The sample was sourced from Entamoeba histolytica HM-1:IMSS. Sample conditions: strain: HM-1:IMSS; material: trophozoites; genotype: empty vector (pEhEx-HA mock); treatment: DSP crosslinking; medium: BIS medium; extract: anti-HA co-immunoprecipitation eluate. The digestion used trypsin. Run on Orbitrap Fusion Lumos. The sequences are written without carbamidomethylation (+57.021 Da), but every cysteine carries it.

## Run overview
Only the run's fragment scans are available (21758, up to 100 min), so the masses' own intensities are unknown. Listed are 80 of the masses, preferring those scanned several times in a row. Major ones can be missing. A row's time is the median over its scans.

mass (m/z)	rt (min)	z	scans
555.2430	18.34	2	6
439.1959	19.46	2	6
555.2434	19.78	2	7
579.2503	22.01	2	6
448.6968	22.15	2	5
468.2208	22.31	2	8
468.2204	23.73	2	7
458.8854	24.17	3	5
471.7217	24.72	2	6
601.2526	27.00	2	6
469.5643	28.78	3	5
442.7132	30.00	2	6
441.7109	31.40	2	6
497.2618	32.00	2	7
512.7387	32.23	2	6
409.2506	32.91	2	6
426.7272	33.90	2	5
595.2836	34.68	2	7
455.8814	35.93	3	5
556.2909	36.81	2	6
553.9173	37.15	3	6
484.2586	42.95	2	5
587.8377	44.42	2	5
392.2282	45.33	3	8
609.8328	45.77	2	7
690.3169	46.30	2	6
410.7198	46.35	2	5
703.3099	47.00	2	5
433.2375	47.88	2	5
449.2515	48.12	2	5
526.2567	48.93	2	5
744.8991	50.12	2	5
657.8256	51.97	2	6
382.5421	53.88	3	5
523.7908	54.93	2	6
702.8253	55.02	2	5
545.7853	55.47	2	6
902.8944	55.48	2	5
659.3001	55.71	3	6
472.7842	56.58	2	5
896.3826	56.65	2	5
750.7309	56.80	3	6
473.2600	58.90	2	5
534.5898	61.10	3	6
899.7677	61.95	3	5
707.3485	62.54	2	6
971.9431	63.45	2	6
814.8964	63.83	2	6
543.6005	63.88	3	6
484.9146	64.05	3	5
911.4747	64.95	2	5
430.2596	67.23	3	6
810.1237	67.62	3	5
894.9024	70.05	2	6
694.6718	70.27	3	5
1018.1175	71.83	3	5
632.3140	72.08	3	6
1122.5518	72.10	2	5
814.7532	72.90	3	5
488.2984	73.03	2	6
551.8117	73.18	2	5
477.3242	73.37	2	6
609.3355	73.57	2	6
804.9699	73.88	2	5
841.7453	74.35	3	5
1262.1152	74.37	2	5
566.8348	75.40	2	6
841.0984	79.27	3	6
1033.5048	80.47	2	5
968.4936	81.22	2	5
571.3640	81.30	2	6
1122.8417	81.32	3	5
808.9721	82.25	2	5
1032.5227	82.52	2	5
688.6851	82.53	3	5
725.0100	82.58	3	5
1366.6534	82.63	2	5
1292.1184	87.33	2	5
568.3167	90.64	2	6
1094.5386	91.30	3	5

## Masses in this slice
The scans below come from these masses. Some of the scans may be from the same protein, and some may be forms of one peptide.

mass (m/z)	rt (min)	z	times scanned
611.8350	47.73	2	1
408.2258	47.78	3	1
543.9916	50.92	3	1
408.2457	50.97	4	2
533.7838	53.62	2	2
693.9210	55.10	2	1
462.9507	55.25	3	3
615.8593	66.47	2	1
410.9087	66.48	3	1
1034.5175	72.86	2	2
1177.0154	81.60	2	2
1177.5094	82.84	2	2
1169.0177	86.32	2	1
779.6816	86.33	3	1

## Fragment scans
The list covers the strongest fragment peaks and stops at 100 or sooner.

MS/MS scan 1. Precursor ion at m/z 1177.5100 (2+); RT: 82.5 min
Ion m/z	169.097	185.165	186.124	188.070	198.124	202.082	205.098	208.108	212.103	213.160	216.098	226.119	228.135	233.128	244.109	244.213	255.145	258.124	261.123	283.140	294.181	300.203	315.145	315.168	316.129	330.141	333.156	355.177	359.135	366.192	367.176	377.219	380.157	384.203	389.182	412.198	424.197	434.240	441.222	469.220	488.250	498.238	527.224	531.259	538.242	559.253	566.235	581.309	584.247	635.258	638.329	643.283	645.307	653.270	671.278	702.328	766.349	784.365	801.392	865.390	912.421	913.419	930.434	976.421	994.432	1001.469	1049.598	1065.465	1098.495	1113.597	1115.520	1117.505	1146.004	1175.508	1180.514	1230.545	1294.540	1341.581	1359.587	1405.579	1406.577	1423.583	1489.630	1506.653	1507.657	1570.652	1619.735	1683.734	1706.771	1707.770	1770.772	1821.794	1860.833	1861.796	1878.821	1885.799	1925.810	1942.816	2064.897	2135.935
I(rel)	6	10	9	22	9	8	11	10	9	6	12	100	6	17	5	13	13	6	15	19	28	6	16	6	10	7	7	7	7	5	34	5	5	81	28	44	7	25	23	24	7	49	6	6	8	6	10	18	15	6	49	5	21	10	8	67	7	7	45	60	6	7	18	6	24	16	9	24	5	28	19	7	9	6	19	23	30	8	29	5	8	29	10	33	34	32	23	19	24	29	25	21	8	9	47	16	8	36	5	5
What each peak is:
int(PA)	169.097
a_3	198.124
int(GF)	205.098
b_3-H2O	208.108
b_3	226.119
int(WG)	244.109
int(AW)	258.124
y_2	294.181
int(AWG)	315.145
int(PAW)	355.177
int(WGN(deam))	359.135
y_3-CH4SO	377.219
a_4	384.203
b_4	412.198
y_4-CH4SO	434.240
a_5	441.222
b_5	469.220
y_4	498.238
int(PAWGN(deam))	527.224
b_6-H2O	566.235
y_5-CH4SO	581.309
b_6	584.247
y_6-CH4SO	638.329
a_7	643.283
y_5	645.307
b_7-H2O	653.270
b_7	671.278
y_6	702.328
b_8-H2O	766.349
b_8	784.365
y_7-CH4SO	801.392
y_7	865.390
b_9-H2O	913.419
y_8-CH4SO	930.434
y_8-H2O	976.421
y_8	994.432
y_9-CH4SO	1001.469
y_9	1065.465
y_10-CH4SO	1115.520
b_11	1175.508
y_11-CH4SO	1230.545
y_11	1294.540
y_12-CH4SO	1359.587
y_12-H2O	1405.579
y_12-H2O isotope	1406.577
y_12	1423.583
b_14	1489.630
y_13-CH4SO	1506.653
y_13-CH4SO isotope	1507.657
y_13	1570.652
y_14-CH4SO	1619.735
y_14	1683.734
y_15-CH4SO	1706.771
y_15-CH4SO isotope	1707.770
y_15	1770.772
y_16-CH4SO	1821.794
y_17-CH4SO	1878.821
y_16	1885.799
y_17	1942.816
y_18-CH4SO	2064.897
y_19-CH4SO	2135.935
Putative peptide: GPAWGN(deam)SLFEDNAEYGFGM(ox)FK
Confidence in the match: 99%
Source protein: pyruvate dehydrogenase (NADP(+)) (EHI_051060, C4LTX6)

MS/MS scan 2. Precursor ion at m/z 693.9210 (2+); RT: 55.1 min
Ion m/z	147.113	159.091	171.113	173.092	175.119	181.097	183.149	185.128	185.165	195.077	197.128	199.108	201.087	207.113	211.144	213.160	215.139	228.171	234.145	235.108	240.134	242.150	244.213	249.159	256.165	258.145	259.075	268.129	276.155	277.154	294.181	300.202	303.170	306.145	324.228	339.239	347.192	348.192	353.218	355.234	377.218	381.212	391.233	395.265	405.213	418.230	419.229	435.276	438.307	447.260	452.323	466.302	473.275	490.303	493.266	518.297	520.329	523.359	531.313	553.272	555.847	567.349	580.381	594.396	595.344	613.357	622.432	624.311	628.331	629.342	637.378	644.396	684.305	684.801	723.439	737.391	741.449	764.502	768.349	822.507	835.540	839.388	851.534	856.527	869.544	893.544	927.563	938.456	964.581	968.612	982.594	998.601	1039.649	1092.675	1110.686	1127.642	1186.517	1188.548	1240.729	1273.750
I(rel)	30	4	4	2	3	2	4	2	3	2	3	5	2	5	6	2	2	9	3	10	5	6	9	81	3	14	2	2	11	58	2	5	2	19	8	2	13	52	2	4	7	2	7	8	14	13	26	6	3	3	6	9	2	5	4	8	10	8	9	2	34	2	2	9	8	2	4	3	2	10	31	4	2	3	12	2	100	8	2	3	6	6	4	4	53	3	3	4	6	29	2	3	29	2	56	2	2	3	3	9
What each peak is:
y_1	147.113
int(AV)	171.113
int(AE-CO)	173.092
int(PL-CO)	183.149
int(LA)	185.128
int(AE)	201.087
int(YA-CO)	207.113
int(PL)	211.144
int(VK)	228.171
int(YA)	235.108
int(AAV)	242.150
a_2	249.159
int(LAA)	256.165
y_2-H2O	258.145
y_2	276.155
b_2	277.154
int(YAA)	306.145
int(PLL)	324.228
int(KPL)	339.239
y_3	347.192
b_3	348.192
a_4	391.233
int(PLLA)	395.265
int(YAAV)	405.213
y_4	418.230
b_4	419.229
y_8²⁺	435.276
int(VKPL)	438.307
int(KPLL)	452.323
int(PLLAA)	466.302
a_5	490.303
b_5	518.297
y_10²⁺	520.329
y_5	531.313
y_11²⁺	555.847
int(PLLAAE)	595.344
y_12²⁺	637.378
y_6	644.396
y_7-H2O	723.439
y_7	741.449
y_8-H2O	851.534
b_8	856.527
y_8	869.544
y_9	968.612
y_10	1039.649
y_11-H2O	1092.675
y_11	1110.686
b_12	1240.729
y_12	1273.750
Putative peptide: IYAAVKPLLAAEK
Confidence in the match: 99%
Source protein: pyruvate dehydrogenase (NADP(+)) (EHI_051060, C4LTX6)

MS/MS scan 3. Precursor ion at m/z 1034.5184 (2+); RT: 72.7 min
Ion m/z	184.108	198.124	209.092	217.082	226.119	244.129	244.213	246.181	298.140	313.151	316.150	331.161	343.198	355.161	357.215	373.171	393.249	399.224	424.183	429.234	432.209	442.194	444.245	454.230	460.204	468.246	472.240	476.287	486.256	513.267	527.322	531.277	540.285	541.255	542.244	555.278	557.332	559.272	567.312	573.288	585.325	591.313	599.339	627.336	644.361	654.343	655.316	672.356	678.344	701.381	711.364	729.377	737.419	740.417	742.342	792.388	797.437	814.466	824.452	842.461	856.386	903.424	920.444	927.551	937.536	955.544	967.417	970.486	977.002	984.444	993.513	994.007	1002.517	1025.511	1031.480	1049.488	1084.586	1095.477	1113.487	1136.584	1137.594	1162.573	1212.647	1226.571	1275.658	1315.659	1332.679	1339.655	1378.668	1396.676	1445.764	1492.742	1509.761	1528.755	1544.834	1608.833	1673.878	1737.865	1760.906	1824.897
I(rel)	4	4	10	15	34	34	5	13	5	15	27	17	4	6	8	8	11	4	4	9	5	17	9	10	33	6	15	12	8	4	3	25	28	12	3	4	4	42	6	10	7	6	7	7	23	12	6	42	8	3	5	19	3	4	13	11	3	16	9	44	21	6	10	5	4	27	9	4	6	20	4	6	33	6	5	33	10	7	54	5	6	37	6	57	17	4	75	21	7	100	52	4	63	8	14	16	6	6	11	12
What each peak is:
int(SE)	217.082
b_2-H2O	226.119
b_2	244.129
y_2	246.181
int(SEV-H2O)	298.140
b_3-H2O	313.151
int(SEV)	316.150
b_3	331.161
y_3	393.249
int(EVLG)	399.224
int(SEVL)	429.234
a_4	432.209
b_4-H2O	442.194
int(KSEV)	444.245
b_4	460.204
y_4-CH4SO	476.287
a_5	531.277
y_4	540.285
b_5-NH3	542.244
b_5	559.272
y_5-CH4SO	591.313
a_6	644.361
b_6-H2O	654.343
y_5	655.316
b_6	672.356
y_6-CH4SO	678.344
a_7	701.381
b_7-H2O	711.364
b_7	729.377
y_6	742.342
y_7-CH4SO	792.388
a_8	814.466
b_8-H2O	824.452
b_8	842.461
y_7	856.386
b_16-NH3²⁺	903.424
y_8-CH4SO	920.444
a_9	927.551
b_9-H2O	937.536
b_9	955.544
y_8-NH3	967.417
y_17²⁺	977.002
y_8	984.444
parent-CH4SO²⁺	1002.517
parent-H2O²⁺	1025.511
y_9-CH4SO	1049.488
b_10	1084.586
y_9-H2O	1095.477
y_9	1113.487
y_10-CH4SO	1162.573
b_11	1212.647
y_10	1226.571
y_11-CH4SO	1275.658
y_12-CH4SO	1332.679
y_11	1339.655
y_12-H2O	1378.668
y_12	1396.676
y_13-CH4SO	1445.764
y_13-NH3	1492.742
y_13	1509.761
b_14	1528.755
y_14-CH4SO	1544.834
y_14	1608.833
y_15-CH4SO	1673.878
y_15	1737.865
y_16-CH4SO	1760.906
y_16	1824.897
Putative peptide: DKSEVLGLIEQNSDM(ox)FVK
Confidence in the match: 99%
Source protein: pyruvate dehydrogenase (NADP(+)) (EHI_051060, C4LTX6)

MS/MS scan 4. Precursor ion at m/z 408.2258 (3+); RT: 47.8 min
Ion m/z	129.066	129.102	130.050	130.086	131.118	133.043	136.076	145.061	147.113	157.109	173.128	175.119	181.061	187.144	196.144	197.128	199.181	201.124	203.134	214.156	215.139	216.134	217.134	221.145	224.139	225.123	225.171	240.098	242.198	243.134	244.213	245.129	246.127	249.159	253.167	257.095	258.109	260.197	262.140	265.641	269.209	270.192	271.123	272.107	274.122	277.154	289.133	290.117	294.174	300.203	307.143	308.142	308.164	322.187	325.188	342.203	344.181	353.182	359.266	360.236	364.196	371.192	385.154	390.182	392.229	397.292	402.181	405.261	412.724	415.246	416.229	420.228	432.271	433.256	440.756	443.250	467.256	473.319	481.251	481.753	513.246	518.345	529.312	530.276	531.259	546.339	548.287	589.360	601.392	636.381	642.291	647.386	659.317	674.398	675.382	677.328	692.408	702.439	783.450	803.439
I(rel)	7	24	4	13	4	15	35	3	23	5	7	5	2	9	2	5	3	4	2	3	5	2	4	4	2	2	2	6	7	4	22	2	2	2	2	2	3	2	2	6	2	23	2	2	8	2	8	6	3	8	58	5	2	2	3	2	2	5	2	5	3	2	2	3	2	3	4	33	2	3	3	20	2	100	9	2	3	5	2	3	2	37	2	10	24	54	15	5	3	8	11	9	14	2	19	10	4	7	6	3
What each peak is:
y_1-H2O	129.102
y_1-NH3	130.086
C(cam) immonium	133.043
Y immonium	136.076
y_1	147.113
b_3²⁺	217.134
int(LE-H2O)	225.123
int(EQ-H2O)	240.098
a_2	242.198
int(LE)	243.134
int(IC-CO)	246.127
int(LY-CO)	249.159
b_2-NH3	253.167
int(EQ)	258.109
b_2	270.192
int(IC)	274.122
int(LY)	277.154
y_2-H2O	289.133
y_2-NH3	290.117
y_2	307.143
int(LEQ-H2O)	353.182
int(LEQ)	371.192
int(QIC)	402.181
a_3	405.261
b_3-H2O	415.246
b_3-NH3	416.229
y_3	420.228
b_3	433.256
a_4	518.345
b_4-NH3	529.312
y_4-H2O	530.276
y_4-NH3	531.259
b_4	546.339
y_4	548.287
a_5	647.386
y_5-H2O	659.317
b_5	675.382
y_5	677.328
b_6	803.439
Putative peptide: RLYLEQICK
Confidence in the match: 99%
Source protein: pyruvate dehydrogenase (NADP(+)) (EHI_051060, C4LTX6)
Likely co-fragmented peptide: ITEIVIK (2+, m/z 408.27): b_2 215.139, y_2 260.197, b_3 344.181, y_3 359.266, y_5 601.392, y_6 702.439

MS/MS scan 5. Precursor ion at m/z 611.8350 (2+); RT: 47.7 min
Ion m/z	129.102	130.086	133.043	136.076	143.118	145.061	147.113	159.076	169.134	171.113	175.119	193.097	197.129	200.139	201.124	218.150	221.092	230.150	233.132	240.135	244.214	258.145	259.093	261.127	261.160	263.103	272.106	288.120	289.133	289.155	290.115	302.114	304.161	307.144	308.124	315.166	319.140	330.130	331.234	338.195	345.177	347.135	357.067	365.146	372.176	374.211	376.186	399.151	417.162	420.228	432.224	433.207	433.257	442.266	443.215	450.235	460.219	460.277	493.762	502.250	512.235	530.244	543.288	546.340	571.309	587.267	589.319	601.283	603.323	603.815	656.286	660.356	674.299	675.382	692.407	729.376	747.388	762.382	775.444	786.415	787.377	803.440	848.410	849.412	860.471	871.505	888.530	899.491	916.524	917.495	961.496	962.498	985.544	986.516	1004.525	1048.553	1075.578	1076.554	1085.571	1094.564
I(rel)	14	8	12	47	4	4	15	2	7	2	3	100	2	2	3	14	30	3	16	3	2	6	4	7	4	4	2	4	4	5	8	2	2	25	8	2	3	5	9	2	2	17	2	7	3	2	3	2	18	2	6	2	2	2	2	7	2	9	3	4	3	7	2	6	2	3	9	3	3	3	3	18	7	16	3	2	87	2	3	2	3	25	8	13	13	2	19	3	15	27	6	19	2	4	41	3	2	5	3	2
Same neutral mass as scan 4, in a different charge state and at about the same time. Shared peaks include scan 4's b_3, b_4, b_5, b_6, y_1, y_2 and y_3.
What each peak is:
y_1-H2O	129.102
y_1-NH3	130.086
C(cam) immonium	133.043
Y immonium	136.076
y_1	147.113
y_2-H2O	289.133
y_2-NH3	290.115
y_2	307.144
b_5²⁺	338.195
y_3	420.228
b_3	433.257
b_4	546.340
parent-NH3²⁺	603.323
b_5	675.382
a_6	775.444
b_6-NH3	786.415
b_6	803.440
a_7	888.530
b_7-NH3	899.491
b_7	916.524
y_8-H2O	1048.553
b_8	1076.554
Putative peptide: RLYLEQICK
Confidence in the match: 99%
Source protein: pyruvate dehydrogenase (NADP(+)) (EHI_051060, C4LTX6)
Likely co-fragmented peptide: GYSGISAEEIAK (2+, m/z 612.81): y_2 218.150, b_2 221.092, b_3 308.124, y_3 331.234, b_4 365.146, y_4 460.277, y_5 589.319, y_6 660.356, y_7 747.388, y_8 860.471, y_9 917.495, y_10 1004.525

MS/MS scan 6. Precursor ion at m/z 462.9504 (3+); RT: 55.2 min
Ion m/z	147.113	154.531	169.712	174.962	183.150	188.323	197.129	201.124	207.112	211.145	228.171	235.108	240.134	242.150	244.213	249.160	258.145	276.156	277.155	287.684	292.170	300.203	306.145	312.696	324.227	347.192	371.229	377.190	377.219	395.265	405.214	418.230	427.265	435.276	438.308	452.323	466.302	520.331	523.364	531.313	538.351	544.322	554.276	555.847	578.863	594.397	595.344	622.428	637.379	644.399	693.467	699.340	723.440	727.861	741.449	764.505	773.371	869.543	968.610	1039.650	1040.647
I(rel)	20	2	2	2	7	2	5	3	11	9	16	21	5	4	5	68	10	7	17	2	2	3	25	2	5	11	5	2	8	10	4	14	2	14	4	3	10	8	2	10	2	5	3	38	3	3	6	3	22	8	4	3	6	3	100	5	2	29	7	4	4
The same neutral mass as scan 2, in a different charge state and at about the same time. The peaks in common include that scan's y_7, y_8, y_8²⁺, y_9, y_10, y_10²⁺, y_11²⁺ and y_12²⁺.
What each peak is:
y_1	147.113
int(PL-CO)	183.150
int(YA-CO)	207.112
int(PL)	211.145
int(VK)	228.171
int(YA)	235.108
int(AAV)	242.150
a_2	249.160
y_2-H2O	258.145
y_2	276.156
b_2	277.155
int(YAA)	306.145
int(PLL)	324.227
y_3	347.192
y_7²⁺	371.229
int(PLLA)	395.265
int(YAAV)	405.214
y_4	418.230
y_8²⁺	435.276
int(VKPL)	438.308
int(KPLL)	452.323
int(PLLAA)	466.302
y_10²⁺	520.331
y_5	531.313
y_11²⁺	555.847
int(PLLAAE)	595.344
y_12²⁺	637.379
y_6	644.399
y_7-H2O	723.440
y_7	741.449
y_8	869.543
y_9	968.610
y_10	1039.650
b_10	1040.647
Putative peptide: IYAAVKPLLAAEK
Confidence in the match: 99%
Source protein: pyruvate dehydrogenase (NADP(+)) (EHI_051060, C4LTX6)

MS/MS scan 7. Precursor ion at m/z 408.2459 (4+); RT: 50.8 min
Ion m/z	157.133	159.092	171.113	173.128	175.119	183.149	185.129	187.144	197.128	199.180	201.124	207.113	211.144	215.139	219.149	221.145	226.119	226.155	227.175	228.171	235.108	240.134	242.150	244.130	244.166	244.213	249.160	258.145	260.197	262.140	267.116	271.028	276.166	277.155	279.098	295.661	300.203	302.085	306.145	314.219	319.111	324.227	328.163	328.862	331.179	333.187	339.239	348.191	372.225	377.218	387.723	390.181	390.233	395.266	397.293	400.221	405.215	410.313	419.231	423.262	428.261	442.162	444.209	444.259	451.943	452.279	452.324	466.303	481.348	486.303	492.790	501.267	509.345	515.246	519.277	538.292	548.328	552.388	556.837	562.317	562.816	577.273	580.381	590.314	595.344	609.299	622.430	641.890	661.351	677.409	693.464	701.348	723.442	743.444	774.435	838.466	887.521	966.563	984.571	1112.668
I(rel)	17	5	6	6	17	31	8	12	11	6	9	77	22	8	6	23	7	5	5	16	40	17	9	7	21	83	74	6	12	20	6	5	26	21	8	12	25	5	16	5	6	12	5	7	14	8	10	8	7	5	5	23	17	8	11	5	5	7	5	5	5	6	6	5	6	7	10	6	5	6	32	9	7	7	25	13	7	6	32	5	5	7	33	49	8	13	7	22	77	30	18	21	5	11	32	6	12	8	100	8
Against scan 6, this peptide measures about 243.13 Da heavier. Recurring here: that scan's b_2. Shifted by that mass: that scan's y_1 to 390.233 (y_3 here), y_2 to 519.277 (y_4 here), y_3 to 590.314 (y_5 here), y_4 to 661.351 (y_6 here), y_5 to 774.435 (y_7 here).
What each peak is:
int(LA-CO)	157.133
int(AV)	171.113
int(PL-CO)	183.149
int(LA)	185.129
int(LL-CO)	199.180
int(YA-CO)	207.113
int(PL)	211.144
int(KP)	226.155
int(LL)	227.175
int(VK)	228.171
int(YA)	235.108
int(EK-H2O)	240.134
int(AAV)	242.150
y_2-H2O	244.130
a_2	249.160
int(EK)	258.145
y_2	262.140
b_2	277.155
y_5²⁺	295.661
int(YAA)	306.145
int(PLL)	324.227
y_9³⁺	328.862
y_6²⁺	331.179
int(KPL)	339.239
b_3	348.191
b_7²⁺	372.225
y_7²⁺	387.723
y_3	390.233
int(PLLA)	395.266
int(AAEK)	400.221
int(YAAV)	405.215
b_4	419.231
y_12³⁺	428.261
int(AEKD)	444.209
y_8²⁺	444.259
y_13³⁺	451.943
y_13³⁺ isotope	452.279
int(KPLL)	452.324
int(PLLAA)	466.303
y_9²⁺	492.790
y_4-H2O	501.267
y_4	519.277
y_10-NH3²⁺	548.328
y_10²⁺	556.837
y_5	590.314
int(PLLAAE)	595.344
y_12²⁺	641.890
y_6	661.351
y_13²⁺	677.409
b_7	743.444
y_7	774.435
y_8	887.521
y_9-H2O	966.563
y_9	984.571
y_10	1112.668
Putative peptide: IYAAVKPLLAAEKDK
Confidence in the match: 99%
Source protein: pyruvate dehydrogenase (NADP(+)) (EHI_051060, C4LTX6)

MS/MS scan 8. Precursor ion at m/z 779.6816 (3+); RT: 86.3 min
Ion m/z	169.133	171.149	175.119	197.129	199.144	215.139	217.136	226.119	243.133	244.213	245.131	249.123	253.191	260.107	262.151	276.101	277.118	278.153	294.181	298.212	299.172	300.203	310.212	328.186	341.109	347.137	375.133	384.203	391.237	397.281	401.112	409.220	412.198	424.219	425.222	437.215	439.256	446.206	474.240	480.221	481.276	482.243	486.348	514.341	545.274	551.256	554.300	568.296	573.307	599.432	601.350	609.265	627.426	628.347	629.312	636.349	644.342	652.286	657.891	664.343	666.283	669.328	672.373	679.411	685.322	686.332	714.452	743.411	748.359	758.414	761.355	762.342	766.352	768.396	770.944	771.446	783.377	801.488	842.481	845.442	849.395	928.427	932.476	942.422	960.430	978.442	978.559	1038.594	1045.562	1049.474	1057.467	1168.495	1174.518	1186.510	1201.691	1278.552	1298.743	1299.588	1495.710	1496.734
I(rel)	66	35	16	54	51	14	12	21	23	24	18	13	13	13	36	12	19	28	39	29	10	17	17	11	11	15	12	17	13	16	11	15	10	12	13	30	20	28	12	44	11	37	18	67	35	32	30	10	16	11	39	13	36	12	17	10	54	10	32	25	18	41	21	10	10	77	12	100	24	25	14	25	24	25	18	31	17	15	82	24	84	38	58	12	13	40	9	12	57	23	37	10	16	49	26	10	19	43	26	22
Compared with scan 1, this peptide measures about 16.98 Da lighter. The peaks in common include scan 1's b_3, b_4 and y_2.
What each peak is:
b_3	226.119
y_2	294.181
a_4	384.203
b_4	412.198
y_3	425.222
y_4	482.243
y_5	629.312
b_7-H2O	652.286
y_6	686.332
b_8-NH3	766.352
b_8	783.377
y_7	849.395
y_8-H2O	960.430
y_8	978.442
y_9	1049.474
b_11	1174.518
y_11	1278.552
Putative peptide: GPAWGNSLFEDNAEYGFGMFK
Confidence in the match: 99%
Source protein: pyruvate dehydrogenase (NADP(+)) (EHI_051060, C4LTX6)

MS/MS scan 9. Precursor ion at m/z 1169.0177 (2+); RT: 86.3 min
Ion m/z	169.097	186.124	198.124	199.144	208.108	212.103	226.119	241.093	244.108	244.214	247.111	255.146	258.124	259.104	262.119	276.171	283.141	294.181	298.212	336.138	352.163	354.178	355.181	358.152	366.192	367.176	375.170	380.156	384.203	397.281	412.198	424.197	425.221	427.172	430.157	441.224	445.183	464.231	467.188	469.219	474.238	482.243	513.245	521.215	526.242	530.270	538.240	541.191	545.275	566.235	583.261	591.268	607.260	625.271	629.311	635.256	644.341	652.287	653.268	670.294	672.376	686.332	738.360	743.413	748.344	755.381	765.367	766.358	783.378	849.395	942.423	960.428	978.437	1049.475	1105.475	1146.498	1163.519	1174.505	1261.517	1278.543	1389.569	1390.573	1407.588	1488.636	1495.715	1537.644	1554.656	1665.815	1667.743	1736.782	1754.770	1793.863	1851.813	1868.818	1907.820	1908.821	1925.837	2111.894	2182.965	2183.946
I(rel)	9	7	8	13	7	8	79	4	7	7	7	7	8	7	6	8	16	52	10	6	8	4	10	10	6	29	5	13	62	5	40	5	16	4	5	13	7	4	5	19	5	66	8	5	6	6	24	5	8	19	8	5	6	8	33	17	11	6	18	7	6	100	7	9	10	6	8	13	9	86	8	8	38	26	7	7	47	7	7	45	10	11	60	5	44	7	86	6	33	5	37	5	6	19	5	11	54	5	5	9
Same neutral mass as scan 8, in a different charge state and at about the same time. Shared peaks include that scan's y_3, y_4, y_5, y_6, y_7, y_8, y_9 and y_11.
What each peak is:
int(PA)	169.097
a_3	198.124
b_3-H2O	208.108
b_3	226.119
int(GNS-H2O)	241.093
int(WG)	244.108
int(AW)	258.124
int(GNS)	259.104
int(GFG)	262.119
y_2-H2O	276.171
y_2	294.181
int(FGM)	336.138
int(WGN)	358.152
a_4	384.203
b_4	412.198
y_3	425.221
int(EDNA)	430.157
a_5	441.224
int(WGNS)	445.183
y_4-H2O	464.231
b_5	469.219
y_4	482.243
int(PAWGN)	526.242
b_6-NH3	566.235
b_6	583.261
y_5	629.311
b_7-H2O	652.287
b_7-NH3	653.268
b_7	670.294
y_6	686.332
a_8	755.381
b_8-H2O	765.367
b_8-NH3	766.358
b_8	783.378
y_7	849.395
y_8-H2O	960.428
y_8	978.437
y_9	1049.475
y_10-NH3	1146.498
y_10	1163.519
b_11	1174.505
y_11-NH3	1261.517
y_11	1278.543
y_12-H2O	1389.569
y_12-NH3	1390.573
y_12	1407.588
b_14	1488.636
y_13	1554.656
y_14	1667.743
y_15	1754.770
y_16	1868.818
y_17-H2O	1907.820
y_17-NH3	1908.821
y_17	1925.837
y_19	2182.965
Putative peptide: GPAWGNSLFEDNAEYGFGMFK
Confidence in the match: 99%
Source protein: pyruvate dehydrogenase (NADP(+)) (EHI_051060, C4LTX6)

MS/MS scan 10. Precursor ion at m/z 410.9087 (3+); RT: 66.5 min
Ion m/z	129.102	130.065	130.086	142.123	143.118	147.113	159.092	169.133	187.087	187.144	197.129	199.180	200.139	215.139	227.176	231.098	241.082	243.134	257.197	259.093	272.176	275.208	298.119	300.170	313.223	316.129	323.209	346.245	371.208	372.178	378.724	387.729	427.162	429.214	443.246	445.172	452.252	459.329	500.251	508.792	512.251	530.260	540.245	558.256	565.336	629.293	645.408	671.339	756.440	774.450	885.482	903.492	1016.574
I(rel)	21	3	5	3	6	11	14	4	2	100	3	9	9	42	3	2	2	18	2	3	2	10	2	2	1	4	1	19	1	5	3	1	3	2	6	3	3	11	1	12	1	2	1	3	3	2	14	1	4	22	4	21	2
What each peak is:
y_1-H2O	129.102
y_1-NH3	130.086
y_1	147.113
W immonium	159.092
a_2	187.144
b_2-H2O	197.129
int(LL-CO)	199.180
int(AK)	200.139
b_2	215.139
int(LL)	227.176
int(EE-CO)	231.098
int(EE-H2O)	241.082
int(LE)	243.134
y_2-H2O	257.197
int(EE)	259.093
int(WI-CO)	272.176
y_2	275.208
int(EW-H2O)	298.119
int(WI)	300.170
int(IAK)	313.223
int(EW)	316.129
y_5²⁺	323.209
y_3	346.245
int(WIA)	371.208
int(LEE)	372.178
y_6-H2O²⁺	378.724
y_6²⁺	387.729
int(EEW-H2O)	427.162
int(EWI)	429.214
y_7-H2O²⁺	443.246
int(EEW)	445.172
y_7²⁺	452.252
y_4	459.329
int(EWIA)	500.251
y_8²⁺	508.792
int(LEEW)	558.256
y_9²⁺	565.336
y_5	645.408
y_6-H2O	756.440
y_6	774.450
y_7	903.492
y_8	1016.574
Putative peptide: TLLEEWIAKK
Confidence in the match: 99%
Source protein: pyruvate dehydrogenase (NADP(+)) (EHI_051060, C4LTX6)

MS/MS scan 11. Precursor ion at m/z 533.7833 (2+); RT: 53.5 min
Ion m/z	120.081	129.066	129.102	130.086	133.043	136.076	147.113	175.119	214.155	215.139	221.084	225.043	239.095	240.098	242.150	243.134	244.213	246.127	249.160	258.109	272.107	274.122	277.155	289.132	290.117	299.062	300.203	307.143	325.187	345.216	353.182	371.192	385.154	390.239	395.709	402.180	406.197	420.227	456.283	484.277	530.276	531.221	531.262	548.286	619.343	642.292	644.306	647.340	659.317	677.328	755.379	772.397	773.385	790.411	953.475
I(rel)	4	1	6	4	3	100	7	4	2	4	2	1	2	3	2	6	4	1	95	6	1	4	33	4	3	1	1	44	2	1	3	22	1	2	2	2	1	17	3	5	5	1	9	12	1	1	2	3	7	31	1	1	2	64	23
Against scan 5, the neutral mass is about 156.10 Da lighter. The peaks in common include scan 5's y_1, y_2 and y_3. Shifted by that mass: scan 5's b_3 to 277.155 (b_2 here), b_4 to 390.239 (b_3 here), b_6 to 647.340 (b_5 here).
What each peak is:
y_1-H2O	129.102
y_1-NH3	130.086
C(cam) immonium	133.043
Y immonium	136.076
y_1	147.113
int(QI-CO)	214.155
int(LE-CO)	215.139
int(EQ-H2O)	240.098
int(QI)	242.150
int(LE)	243.134
int(IC-CO)	246.127
a_2	249.160
int(EQ)	258.109
int(IC)	274.122
b_2	277.155
y_2-H2O	289.132
y_2-NH3	290.117
y_2	307.143
int(LEQ-H2O)	353.182
int(LEQ)	371.192
b_3	390.239
y_6²⁺	395.709
int(QIC)	402.180
int(YLE)	406.197
y_3	420.227
int(LEQI)	484.277
y_4-H2O	530.276
int(EQIC)	531.221
y_4-NH3	531.262
y_4	548.286
a_5	619.343
b_5	647.340
y_5-H2O	659.317
y_5	677.328
y_6-H2O	772.397
y_6-NH3	773.385
y_6	790.411
y_7	953.475
Putative peptide: LYLEQICK
Confidence in the match: 99%
Source protein: pyruvate dehydrogenase (NADP(+)) (EHI_051060, C4LTX6)

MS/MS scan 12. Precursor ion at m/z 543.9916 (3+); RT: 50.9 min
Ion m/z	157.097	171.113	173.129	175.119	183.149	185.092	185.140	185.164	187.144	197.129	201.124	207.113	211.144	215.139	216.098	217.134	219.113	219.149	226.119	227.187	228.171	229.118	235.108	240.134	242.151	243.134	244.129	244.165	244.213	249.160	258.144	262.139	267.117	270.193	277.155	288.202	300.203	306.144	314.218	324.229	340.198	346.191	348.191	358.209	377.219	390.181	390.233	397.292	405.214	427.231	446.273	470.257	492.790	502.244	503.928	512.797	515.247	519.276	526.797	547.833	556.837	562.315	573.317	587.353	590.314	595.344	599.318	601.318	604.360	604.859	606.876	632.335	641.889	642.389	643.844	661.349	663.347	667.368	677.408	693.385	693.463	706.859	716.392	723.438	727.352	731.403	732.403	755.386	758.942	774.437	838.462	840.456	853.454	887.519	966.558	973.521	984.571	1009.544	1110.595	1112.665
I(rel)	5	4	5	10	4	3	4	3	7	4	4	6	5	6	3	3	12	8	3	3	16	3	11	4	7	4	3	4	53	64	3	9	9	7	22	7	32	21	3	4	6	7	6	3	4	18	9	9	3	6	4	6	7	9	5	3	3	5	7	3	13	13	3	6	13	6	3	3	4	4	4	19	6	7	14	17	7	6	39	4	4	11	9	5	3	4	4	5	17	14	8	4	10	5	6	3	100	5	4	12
The same neutral mass as scan 7, in a different charge state and at about the same time. Recurring here: that scan's y_7, y_8, y_9, y_9²⁺, y_10, y_10²⁺, y_12²⁺ and y_13²⁺.
What each peak is:
int(AV)	171.113
int(PL-CO)	183.149
int(YA-CO)	207.113
int(PL)	211.144
int(VK)	228.171
int(YA)	235.108
int(EK-H2O)	240.134
int(AAV)	242.151
y_2-H2O	244.129
a_2	249.160
int(EK)	258.144
y_2	262.139
b_2	277.155
int(YAA)	306.144
int(PLL)	324.229
b_3	348.191
y_3	390.233
int(YAAV)	405.214
y_9²⁺	492.790
y_4	519.276
b_11-NH3²⁺	547.833
y_10²⁺	556.837
y_5	590.314
int(PLLAAE)	595.344
y_12²⁺	641.889
y_12²⁺ isotope	642.389
y_6	661.349
y_13²⁺	677.408
y_14²⁺	758.942
y_7	774.437
y_8	887.519
y_9-H2O	966.558
y_9	984.571
y_10	1112.665
Putative peptide: IYAAVKPLLAAEKDK
Confidence in the match: 99%
Source protein: pyruvate dehydrogenase (NADP(+)) (EHI_051060, C4LTX6)

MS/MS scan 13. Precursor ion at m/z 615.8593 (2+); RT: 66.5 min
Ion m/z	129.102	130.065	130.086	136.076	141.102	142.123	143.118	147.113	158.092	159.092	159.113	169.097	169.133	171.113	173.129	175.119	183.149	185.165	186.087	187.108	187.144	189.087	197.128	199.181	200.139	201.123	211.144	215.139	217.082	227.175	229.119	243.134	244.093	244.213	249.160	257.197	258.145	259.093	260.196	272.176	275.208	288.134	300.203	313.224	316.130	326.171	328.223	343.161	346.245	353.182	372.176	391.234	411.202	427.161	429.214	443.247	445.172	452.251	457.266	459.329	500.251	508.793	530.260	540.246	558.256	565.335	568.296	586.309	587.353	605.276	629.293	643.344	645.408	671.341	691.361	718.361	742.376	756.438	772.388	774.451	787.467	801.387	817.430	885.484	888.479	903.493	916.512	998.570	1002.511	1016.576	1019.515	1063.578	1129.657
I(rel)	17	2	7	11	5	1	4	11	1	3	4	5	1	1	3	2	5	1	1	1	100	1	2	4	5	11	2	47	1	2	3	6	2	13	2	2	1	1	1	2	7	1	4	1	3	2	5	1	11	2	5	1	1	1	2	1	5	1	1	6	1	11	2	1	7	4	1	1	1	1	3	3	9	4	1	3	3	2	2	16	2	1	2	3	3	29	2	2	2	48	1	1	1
The same neutral mass as scan 10, at another charge and at about the same time. The peaks in common include scan 10's y_4, y_5, y_6, y_7, y_7²⁺, y_8, y_8²⁺ and y_9²⁺.
What each peak is:
y_1-H2O	129.102
y_1-NH3	130.086
y_1	147.113
W immonium	159.092
a_2	187.144
b_2-H2O	197.128
int(LL-CO)	199.181
int(AK)	200.139
b_2	215.139
int(LL)	227.175
int(LE)	243.134
y_2-H2O	257.197
int(EE)	259.093
y_2	275.208
int(EW-CO)	288.134
int(IAK)	313.224
int(EW)	316.130
b_3	328.223
y_3	346.245
int(LEE)	372.176
int(EWI-H2O)	411.202
int(EEW-H2O)	427.161
int(EWI)	429.214
y_7-H2O²⁺	443.247
int(EEW)	445.172
y_7²⁺	452.251
b_4	457.266
y_4	459.329
int(EWIA)	500.251
y_8²⁺	508.793
int(LEEW)	558.256
y_9²⁺	565.335
b_5-H2O	568.296
b_5	586.309
y_5	645.408
y_6-H2O	756.438
b_6	772.388
y_6	774.451
y_7	903.493
y_8-H2O	998.570
y_8	1016.576
y_9	1129.657
Putative peptide: TLLEEWIAKK
Confidence in the match: 99%
Source protein: pyruvate dehydrogenase (NADP(+)) (EHI_051060, C4LTX6)

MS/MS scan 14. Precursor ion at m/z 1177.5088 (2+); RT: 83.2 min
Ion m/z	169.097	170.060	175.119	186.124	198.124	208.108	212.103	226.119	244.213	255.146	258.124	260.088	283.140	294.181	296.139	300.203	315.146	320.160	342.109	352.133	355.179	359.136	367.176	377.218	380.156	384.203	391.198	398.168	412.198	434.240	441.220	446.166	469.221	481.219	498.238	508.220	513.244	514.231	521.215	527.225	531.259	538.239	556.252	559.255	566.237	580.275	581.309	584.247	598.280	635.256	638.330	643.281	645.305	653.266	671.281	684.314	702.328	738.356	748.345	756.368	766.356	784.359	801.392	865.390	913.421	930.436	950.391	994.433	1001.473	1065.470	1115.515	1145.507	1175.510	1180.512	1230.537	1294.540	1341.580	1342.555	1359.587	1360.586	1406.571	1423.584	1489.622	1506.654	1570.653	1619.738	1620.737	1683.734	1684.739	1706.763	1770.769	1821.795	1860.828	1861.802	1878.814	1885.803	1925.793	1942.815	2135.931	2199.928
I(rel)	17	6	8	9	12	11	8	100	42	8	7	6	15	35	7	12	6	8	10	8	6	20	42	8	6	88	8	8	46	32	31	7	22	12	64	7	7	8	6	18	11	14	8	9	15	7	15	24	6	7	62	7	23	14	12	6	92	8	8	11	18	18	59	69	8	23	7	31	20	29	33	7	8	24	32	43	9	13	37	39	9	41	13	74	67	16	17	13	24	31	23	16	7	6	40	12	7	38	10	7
Same precursor as scan 1. Recurring here: scan 1's y_9, y_11, y_12, y_13, y_14, y_15, y_16 and y_17.
What each peak is:
int(PA)	169.097
a_3	198.124
b_3-H2O	208.108
b_3	226.119
int(AW)	258.124
int(GN(deam)S)	260.088
y_2	294.181
int(AWG)	315.146
int(FGM(ox))	352.133
int(PAW)	355.179
int(WGN(deam))	359.136
y_3-CH4SO	377.218
a_4	384.203
b_4	412.198
y_4-CH4SO	434.240
y_3	441.220
int(WGN(deam)S)	446.166
b_5	469.221
y_4	498.238
int(PAWGN(deam))	527.225
a_6	556.252
b_6-H2O	566.237
y_5-CH4SO	581.309
b_6	584.247
y_6-CH4SO	638.330
a_7	643.281
y_5	645.305
b_7-H2O	653.266
b_7	671.281
y_6	702.328
a_8	756.368
b_8-H2O	766.356
b_8	784.359
y_7-CH4SO	801.392
y_7	865.390
b_9-H2O	913.421
y_8-CH4SO	930.436
y_8	994.433
y_9-CH4SO	1001.473
y_9	1065.470
y_10-CH4SO	1115.515
parent-CH4SO²⁺	1145.507
b_11	1175.510
y_11-CH4SO	1230.537
y_11	1294.540
y_12-CH4SO	1359.587
b_13	1360.586
y_12	1423.584
b_14	1489.622
y_13-CH4SO	1506.654
y_13	1570.653
y_14-CH4SO	1619.738
y_14-CH4SO isotope	1620.737
y_14	1683.734
y_14 isotope	1684.739
y_15-CH4SO	1706.763
y_15	1770.769
y_16-CH4SO	1821.795
y_17-CH4SO	1878.814
y_16	1885.803
y_17-NH3	1925.793
y_17	1942.815
y_19-CH4SO	2135.931
y_19	2199.928
Putative peptide: GPAWGN(deam)SLFEDNAEYGFGM(ox)FK
Confidence in the match: 99%
Source protein: pyruvate dehydrogenase (NADP(+)) (EHI_051060, C4LTX6)

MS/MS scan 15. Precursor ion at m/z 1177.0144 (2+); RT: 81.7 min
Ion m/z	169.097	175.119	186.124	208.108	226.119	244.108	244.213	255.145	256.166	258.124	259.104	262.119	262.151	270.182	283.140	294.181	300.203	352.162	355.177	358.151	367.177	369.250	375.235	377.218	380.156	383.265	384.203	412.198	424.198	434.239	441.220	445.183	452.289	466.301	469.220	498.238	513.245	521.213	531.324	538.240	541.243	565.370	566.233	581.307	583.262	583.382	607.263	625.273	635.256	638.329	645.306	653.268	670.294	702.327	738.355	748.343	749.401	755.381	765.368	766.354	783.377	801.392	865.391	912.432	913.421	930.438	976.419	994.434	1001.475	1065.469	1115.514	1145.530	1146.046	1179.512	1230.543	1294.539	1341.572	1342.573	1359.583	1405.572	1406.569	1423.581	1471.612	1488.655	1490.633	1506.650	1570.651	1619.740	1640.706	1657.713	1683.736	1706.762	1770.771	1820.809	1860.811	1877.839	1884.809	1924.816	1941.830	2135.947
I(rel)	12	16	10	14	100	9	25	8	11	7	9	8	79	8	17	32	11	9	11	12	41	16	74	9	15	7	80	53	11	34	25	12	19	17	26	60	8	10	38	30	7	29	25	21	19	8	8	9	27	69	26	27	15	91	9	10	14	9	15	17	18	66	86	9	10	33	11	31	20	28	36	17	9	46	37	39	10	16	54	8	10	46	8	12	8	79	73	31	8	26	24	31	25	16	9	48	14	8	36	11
Against scan 14, the neutral mass is about 0.99 Da lighter. The peaks in common include that scan's y_7, y_8, y_9, y_11, y_12, y_13, y_14 and y_15. Shifted by that mass: that scan's b_6 to 583.262, b_7 to 670.294, b_8 to 783.377, b_13 to 1359.583, y_16 to 1884.809.
What each peak is:
int(PA)	169.097
b_3-H2O	208.108
b_3	226.119
int(WG)	244.108
int(AW)	258.124
int(GNS)	259.104
int(GFG)	262.119
y_2	294.181
int(PAW)	355.177
int(WGN)	358.151
y_3-CH4SO	377.218
a_4	384.203
b_4	412.198
y_4-CH4SO	434.239
y_3	441.220
int(WGNS)	445.183
b_5	469.220
y_4	498.238
b_6-NH3	566.233
y_5-CH4SO	581.307
b_6	583.262
y_6-CH4SO	638.329
y_5	645.306
b_7-NH3	653.268
b_7	670.294
y_6	702.327
a_8	755.381
b_8-H2O	765.368
b_8-NH3	766.354
b_8	783.377
y_7-CH4SO	801.392
y_7	865.391
b_9-H2O	912.432
b_9-NH3	913.421
b_9	930.438
y_8-H2O	976.419
y_8	994.434
y_9-CH4SO	1001.475
y_9	1065.469
y_10-CH4SO	1115.514
y_10	1179.512
y_11-CH4SO	1230.543
y_11	1294.539
b_13-NH3	1342.573
b_13	1359.583
y_12-H2O	1405.572
y_12-H2O isotope	1406.569
y_12	1423.581
b_14-NH3	1471.612
y_13-CH4SO	1506.650
y_13	1570.651
y_14-CH4SO	1619.740
y_14	1683.736
y_15-CH4SO	1706.762
y_15	1770.771
y_16-CH4SO	1820.809
y_17-CH4SO	1877.839
y_16	1884.809
y_17-NH3	1924.816
y_17	1941.830
Putative peptide: GPAWGNSLFEDNAEYGFGM(ox)FK
Confidence in the match: 99%
Source protein: pyruvate dehydrogenase (NADP(+)) (EHI_051060, C4LTX6)

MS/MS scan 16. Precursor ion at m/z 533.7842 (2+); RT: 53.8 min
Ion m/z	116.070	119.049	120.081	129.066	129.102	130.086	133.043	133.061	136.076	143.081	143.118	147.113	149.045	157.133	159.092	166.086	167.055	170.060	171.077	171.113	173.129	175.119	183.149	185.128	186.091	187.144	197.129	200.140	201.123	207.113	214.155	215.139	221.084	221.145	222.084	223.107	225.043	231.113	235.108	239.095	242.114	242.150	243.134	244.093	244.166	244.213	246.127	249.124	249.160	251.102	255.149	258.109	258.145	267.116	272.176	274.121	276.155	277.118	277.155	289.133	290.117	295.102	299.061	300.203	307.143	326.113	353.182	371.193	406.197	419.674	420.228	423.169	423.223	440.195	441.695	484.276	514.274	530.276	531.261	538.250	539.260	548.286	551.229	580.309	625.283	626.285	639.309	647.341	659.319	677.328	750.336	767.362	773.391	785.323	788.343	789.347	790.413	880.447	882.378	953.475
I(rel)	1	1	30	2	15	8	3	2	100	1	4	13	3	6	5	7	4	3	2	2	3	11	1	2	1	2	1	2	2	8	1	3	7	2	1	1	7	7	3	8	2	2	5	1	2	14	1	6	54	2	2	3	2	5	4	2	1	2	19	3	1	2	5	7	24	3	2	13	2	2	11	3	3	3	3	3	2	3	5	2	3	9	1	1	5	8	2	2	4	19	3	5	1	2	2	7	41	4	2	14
The same precursor as scan 11 and at about the same time. Shared peaks include that scan's b_5, y_1, y_2, y_3, y_4, y_5, y_6 and y_7.
What each peak is:
y_1-H2O	129.102
y_1-NH3	130.086
C(cam) immonium	133.043
Y immonium	136.076
y_1	147.113
int(QI-CO)	214.155
int(LE-CO)	215.139
int(QI)	242.150
int(LE)	243.134
int(IC-CO)	246.127
a_2	249.160
int(EQ)	258.109
int(IC)	274.121
b_2	277.155
y_2-H2O	289.133
y_2-NH3	290.117
y_2	307.143
int(LEQ-H2O)	353.182
int(LEQ)	371.193
int(YLE)	406.197
y_3	420.228
int(LEQI)	484.276
y_4-H2O	530.276
y_4-NH3	531.261
y_4	548.286
b_5	647.341
y_5-H2O	659.319
y_5	677.328
y_6-NH3	773.391
y_6	790.413
y_7	953.475
Putative peptide: LYLEQICK
Confidence in the match: 99%
Source protein: pyruvate dehydrogenase (NADP(+)) (EHI_051060, C4LTX6)

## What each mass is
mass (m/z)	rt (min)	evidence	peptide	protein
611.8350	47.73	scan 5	RLYLEQICK	pyruvate dehydrogenase (NADP(+)) (C4LTX6)
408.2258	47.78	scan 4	RLYLEQICK	pyruvate dehydrogenase (NADP(+)) (C4LTX6)
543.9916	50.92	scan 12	IYAAVKPLLAAEKDK	pyruvate dehydrogenase (NADP(+)) (C4LTX6)
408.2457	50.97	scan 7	IYAAVKPLLAAEKDK	pyruvate dehydrogenase (NADP(+)) (C4LTX6)
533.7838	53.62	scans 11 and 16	LYLEQICK	pyruvate dehydrogenase (NADP(+)) (C4LTX6)
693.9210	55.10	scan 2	IYAAVKPLLAAEK	pyruvate dehydrogenase (NADP(+)) (C4LTX6)
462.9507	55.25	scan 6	IYAAVKPLLAAEK	pyruvate dehydrogenase (NADP(+)) (C4LTX6)
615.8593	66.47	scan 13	TLLEEWIAKK	pyruvate dehydrogenase (NADP(+)) (C4LTX6)
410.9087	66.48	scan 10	TLLEEWIAKK	pyruvate dehydrogenase (NADP(+)) (C4LTX6)
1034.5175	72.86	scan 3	DKSEVLGLIEQNSDM(ox)FVK	pyruvate dehydrogenase (NADP(+)) (C4LTX6)
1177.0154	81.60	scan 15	GPAWGNSLFEDNAEYGFGM(ox)FK	pyruvate dehydrogenase (NADP(+)) (C4LTX6)
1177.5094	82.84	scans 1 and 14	GPAWGN(deam)SLFEDNAEYGFGM(ox)FK	pyruvate dehydrogenase (NADP(+)) (C4LTX6)
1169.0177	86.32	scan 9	GPAWGNSLFEDNAEYGFGMFK	pyruvate dehydrogenase (NADP(+)) (C4LTX6)
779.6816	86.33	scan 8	GPAWGNSLFEDNAEYGFGMFK	pyruvate dehydrogenase (NADP(+)) (C4LTX6)

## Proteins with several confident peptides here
- Scans 1, 2, 3, 4, 5, 6, 7, 8, 9, 10, 11, 12, 13, 14, 15 and 16: 7 peptides of pyruvate dehydrogenase (NADP(+)) (EHI_051060, C4LTX6). These scans cover residues 852-872, 878-886, 900-909 and 918-948 of its 1162 residues.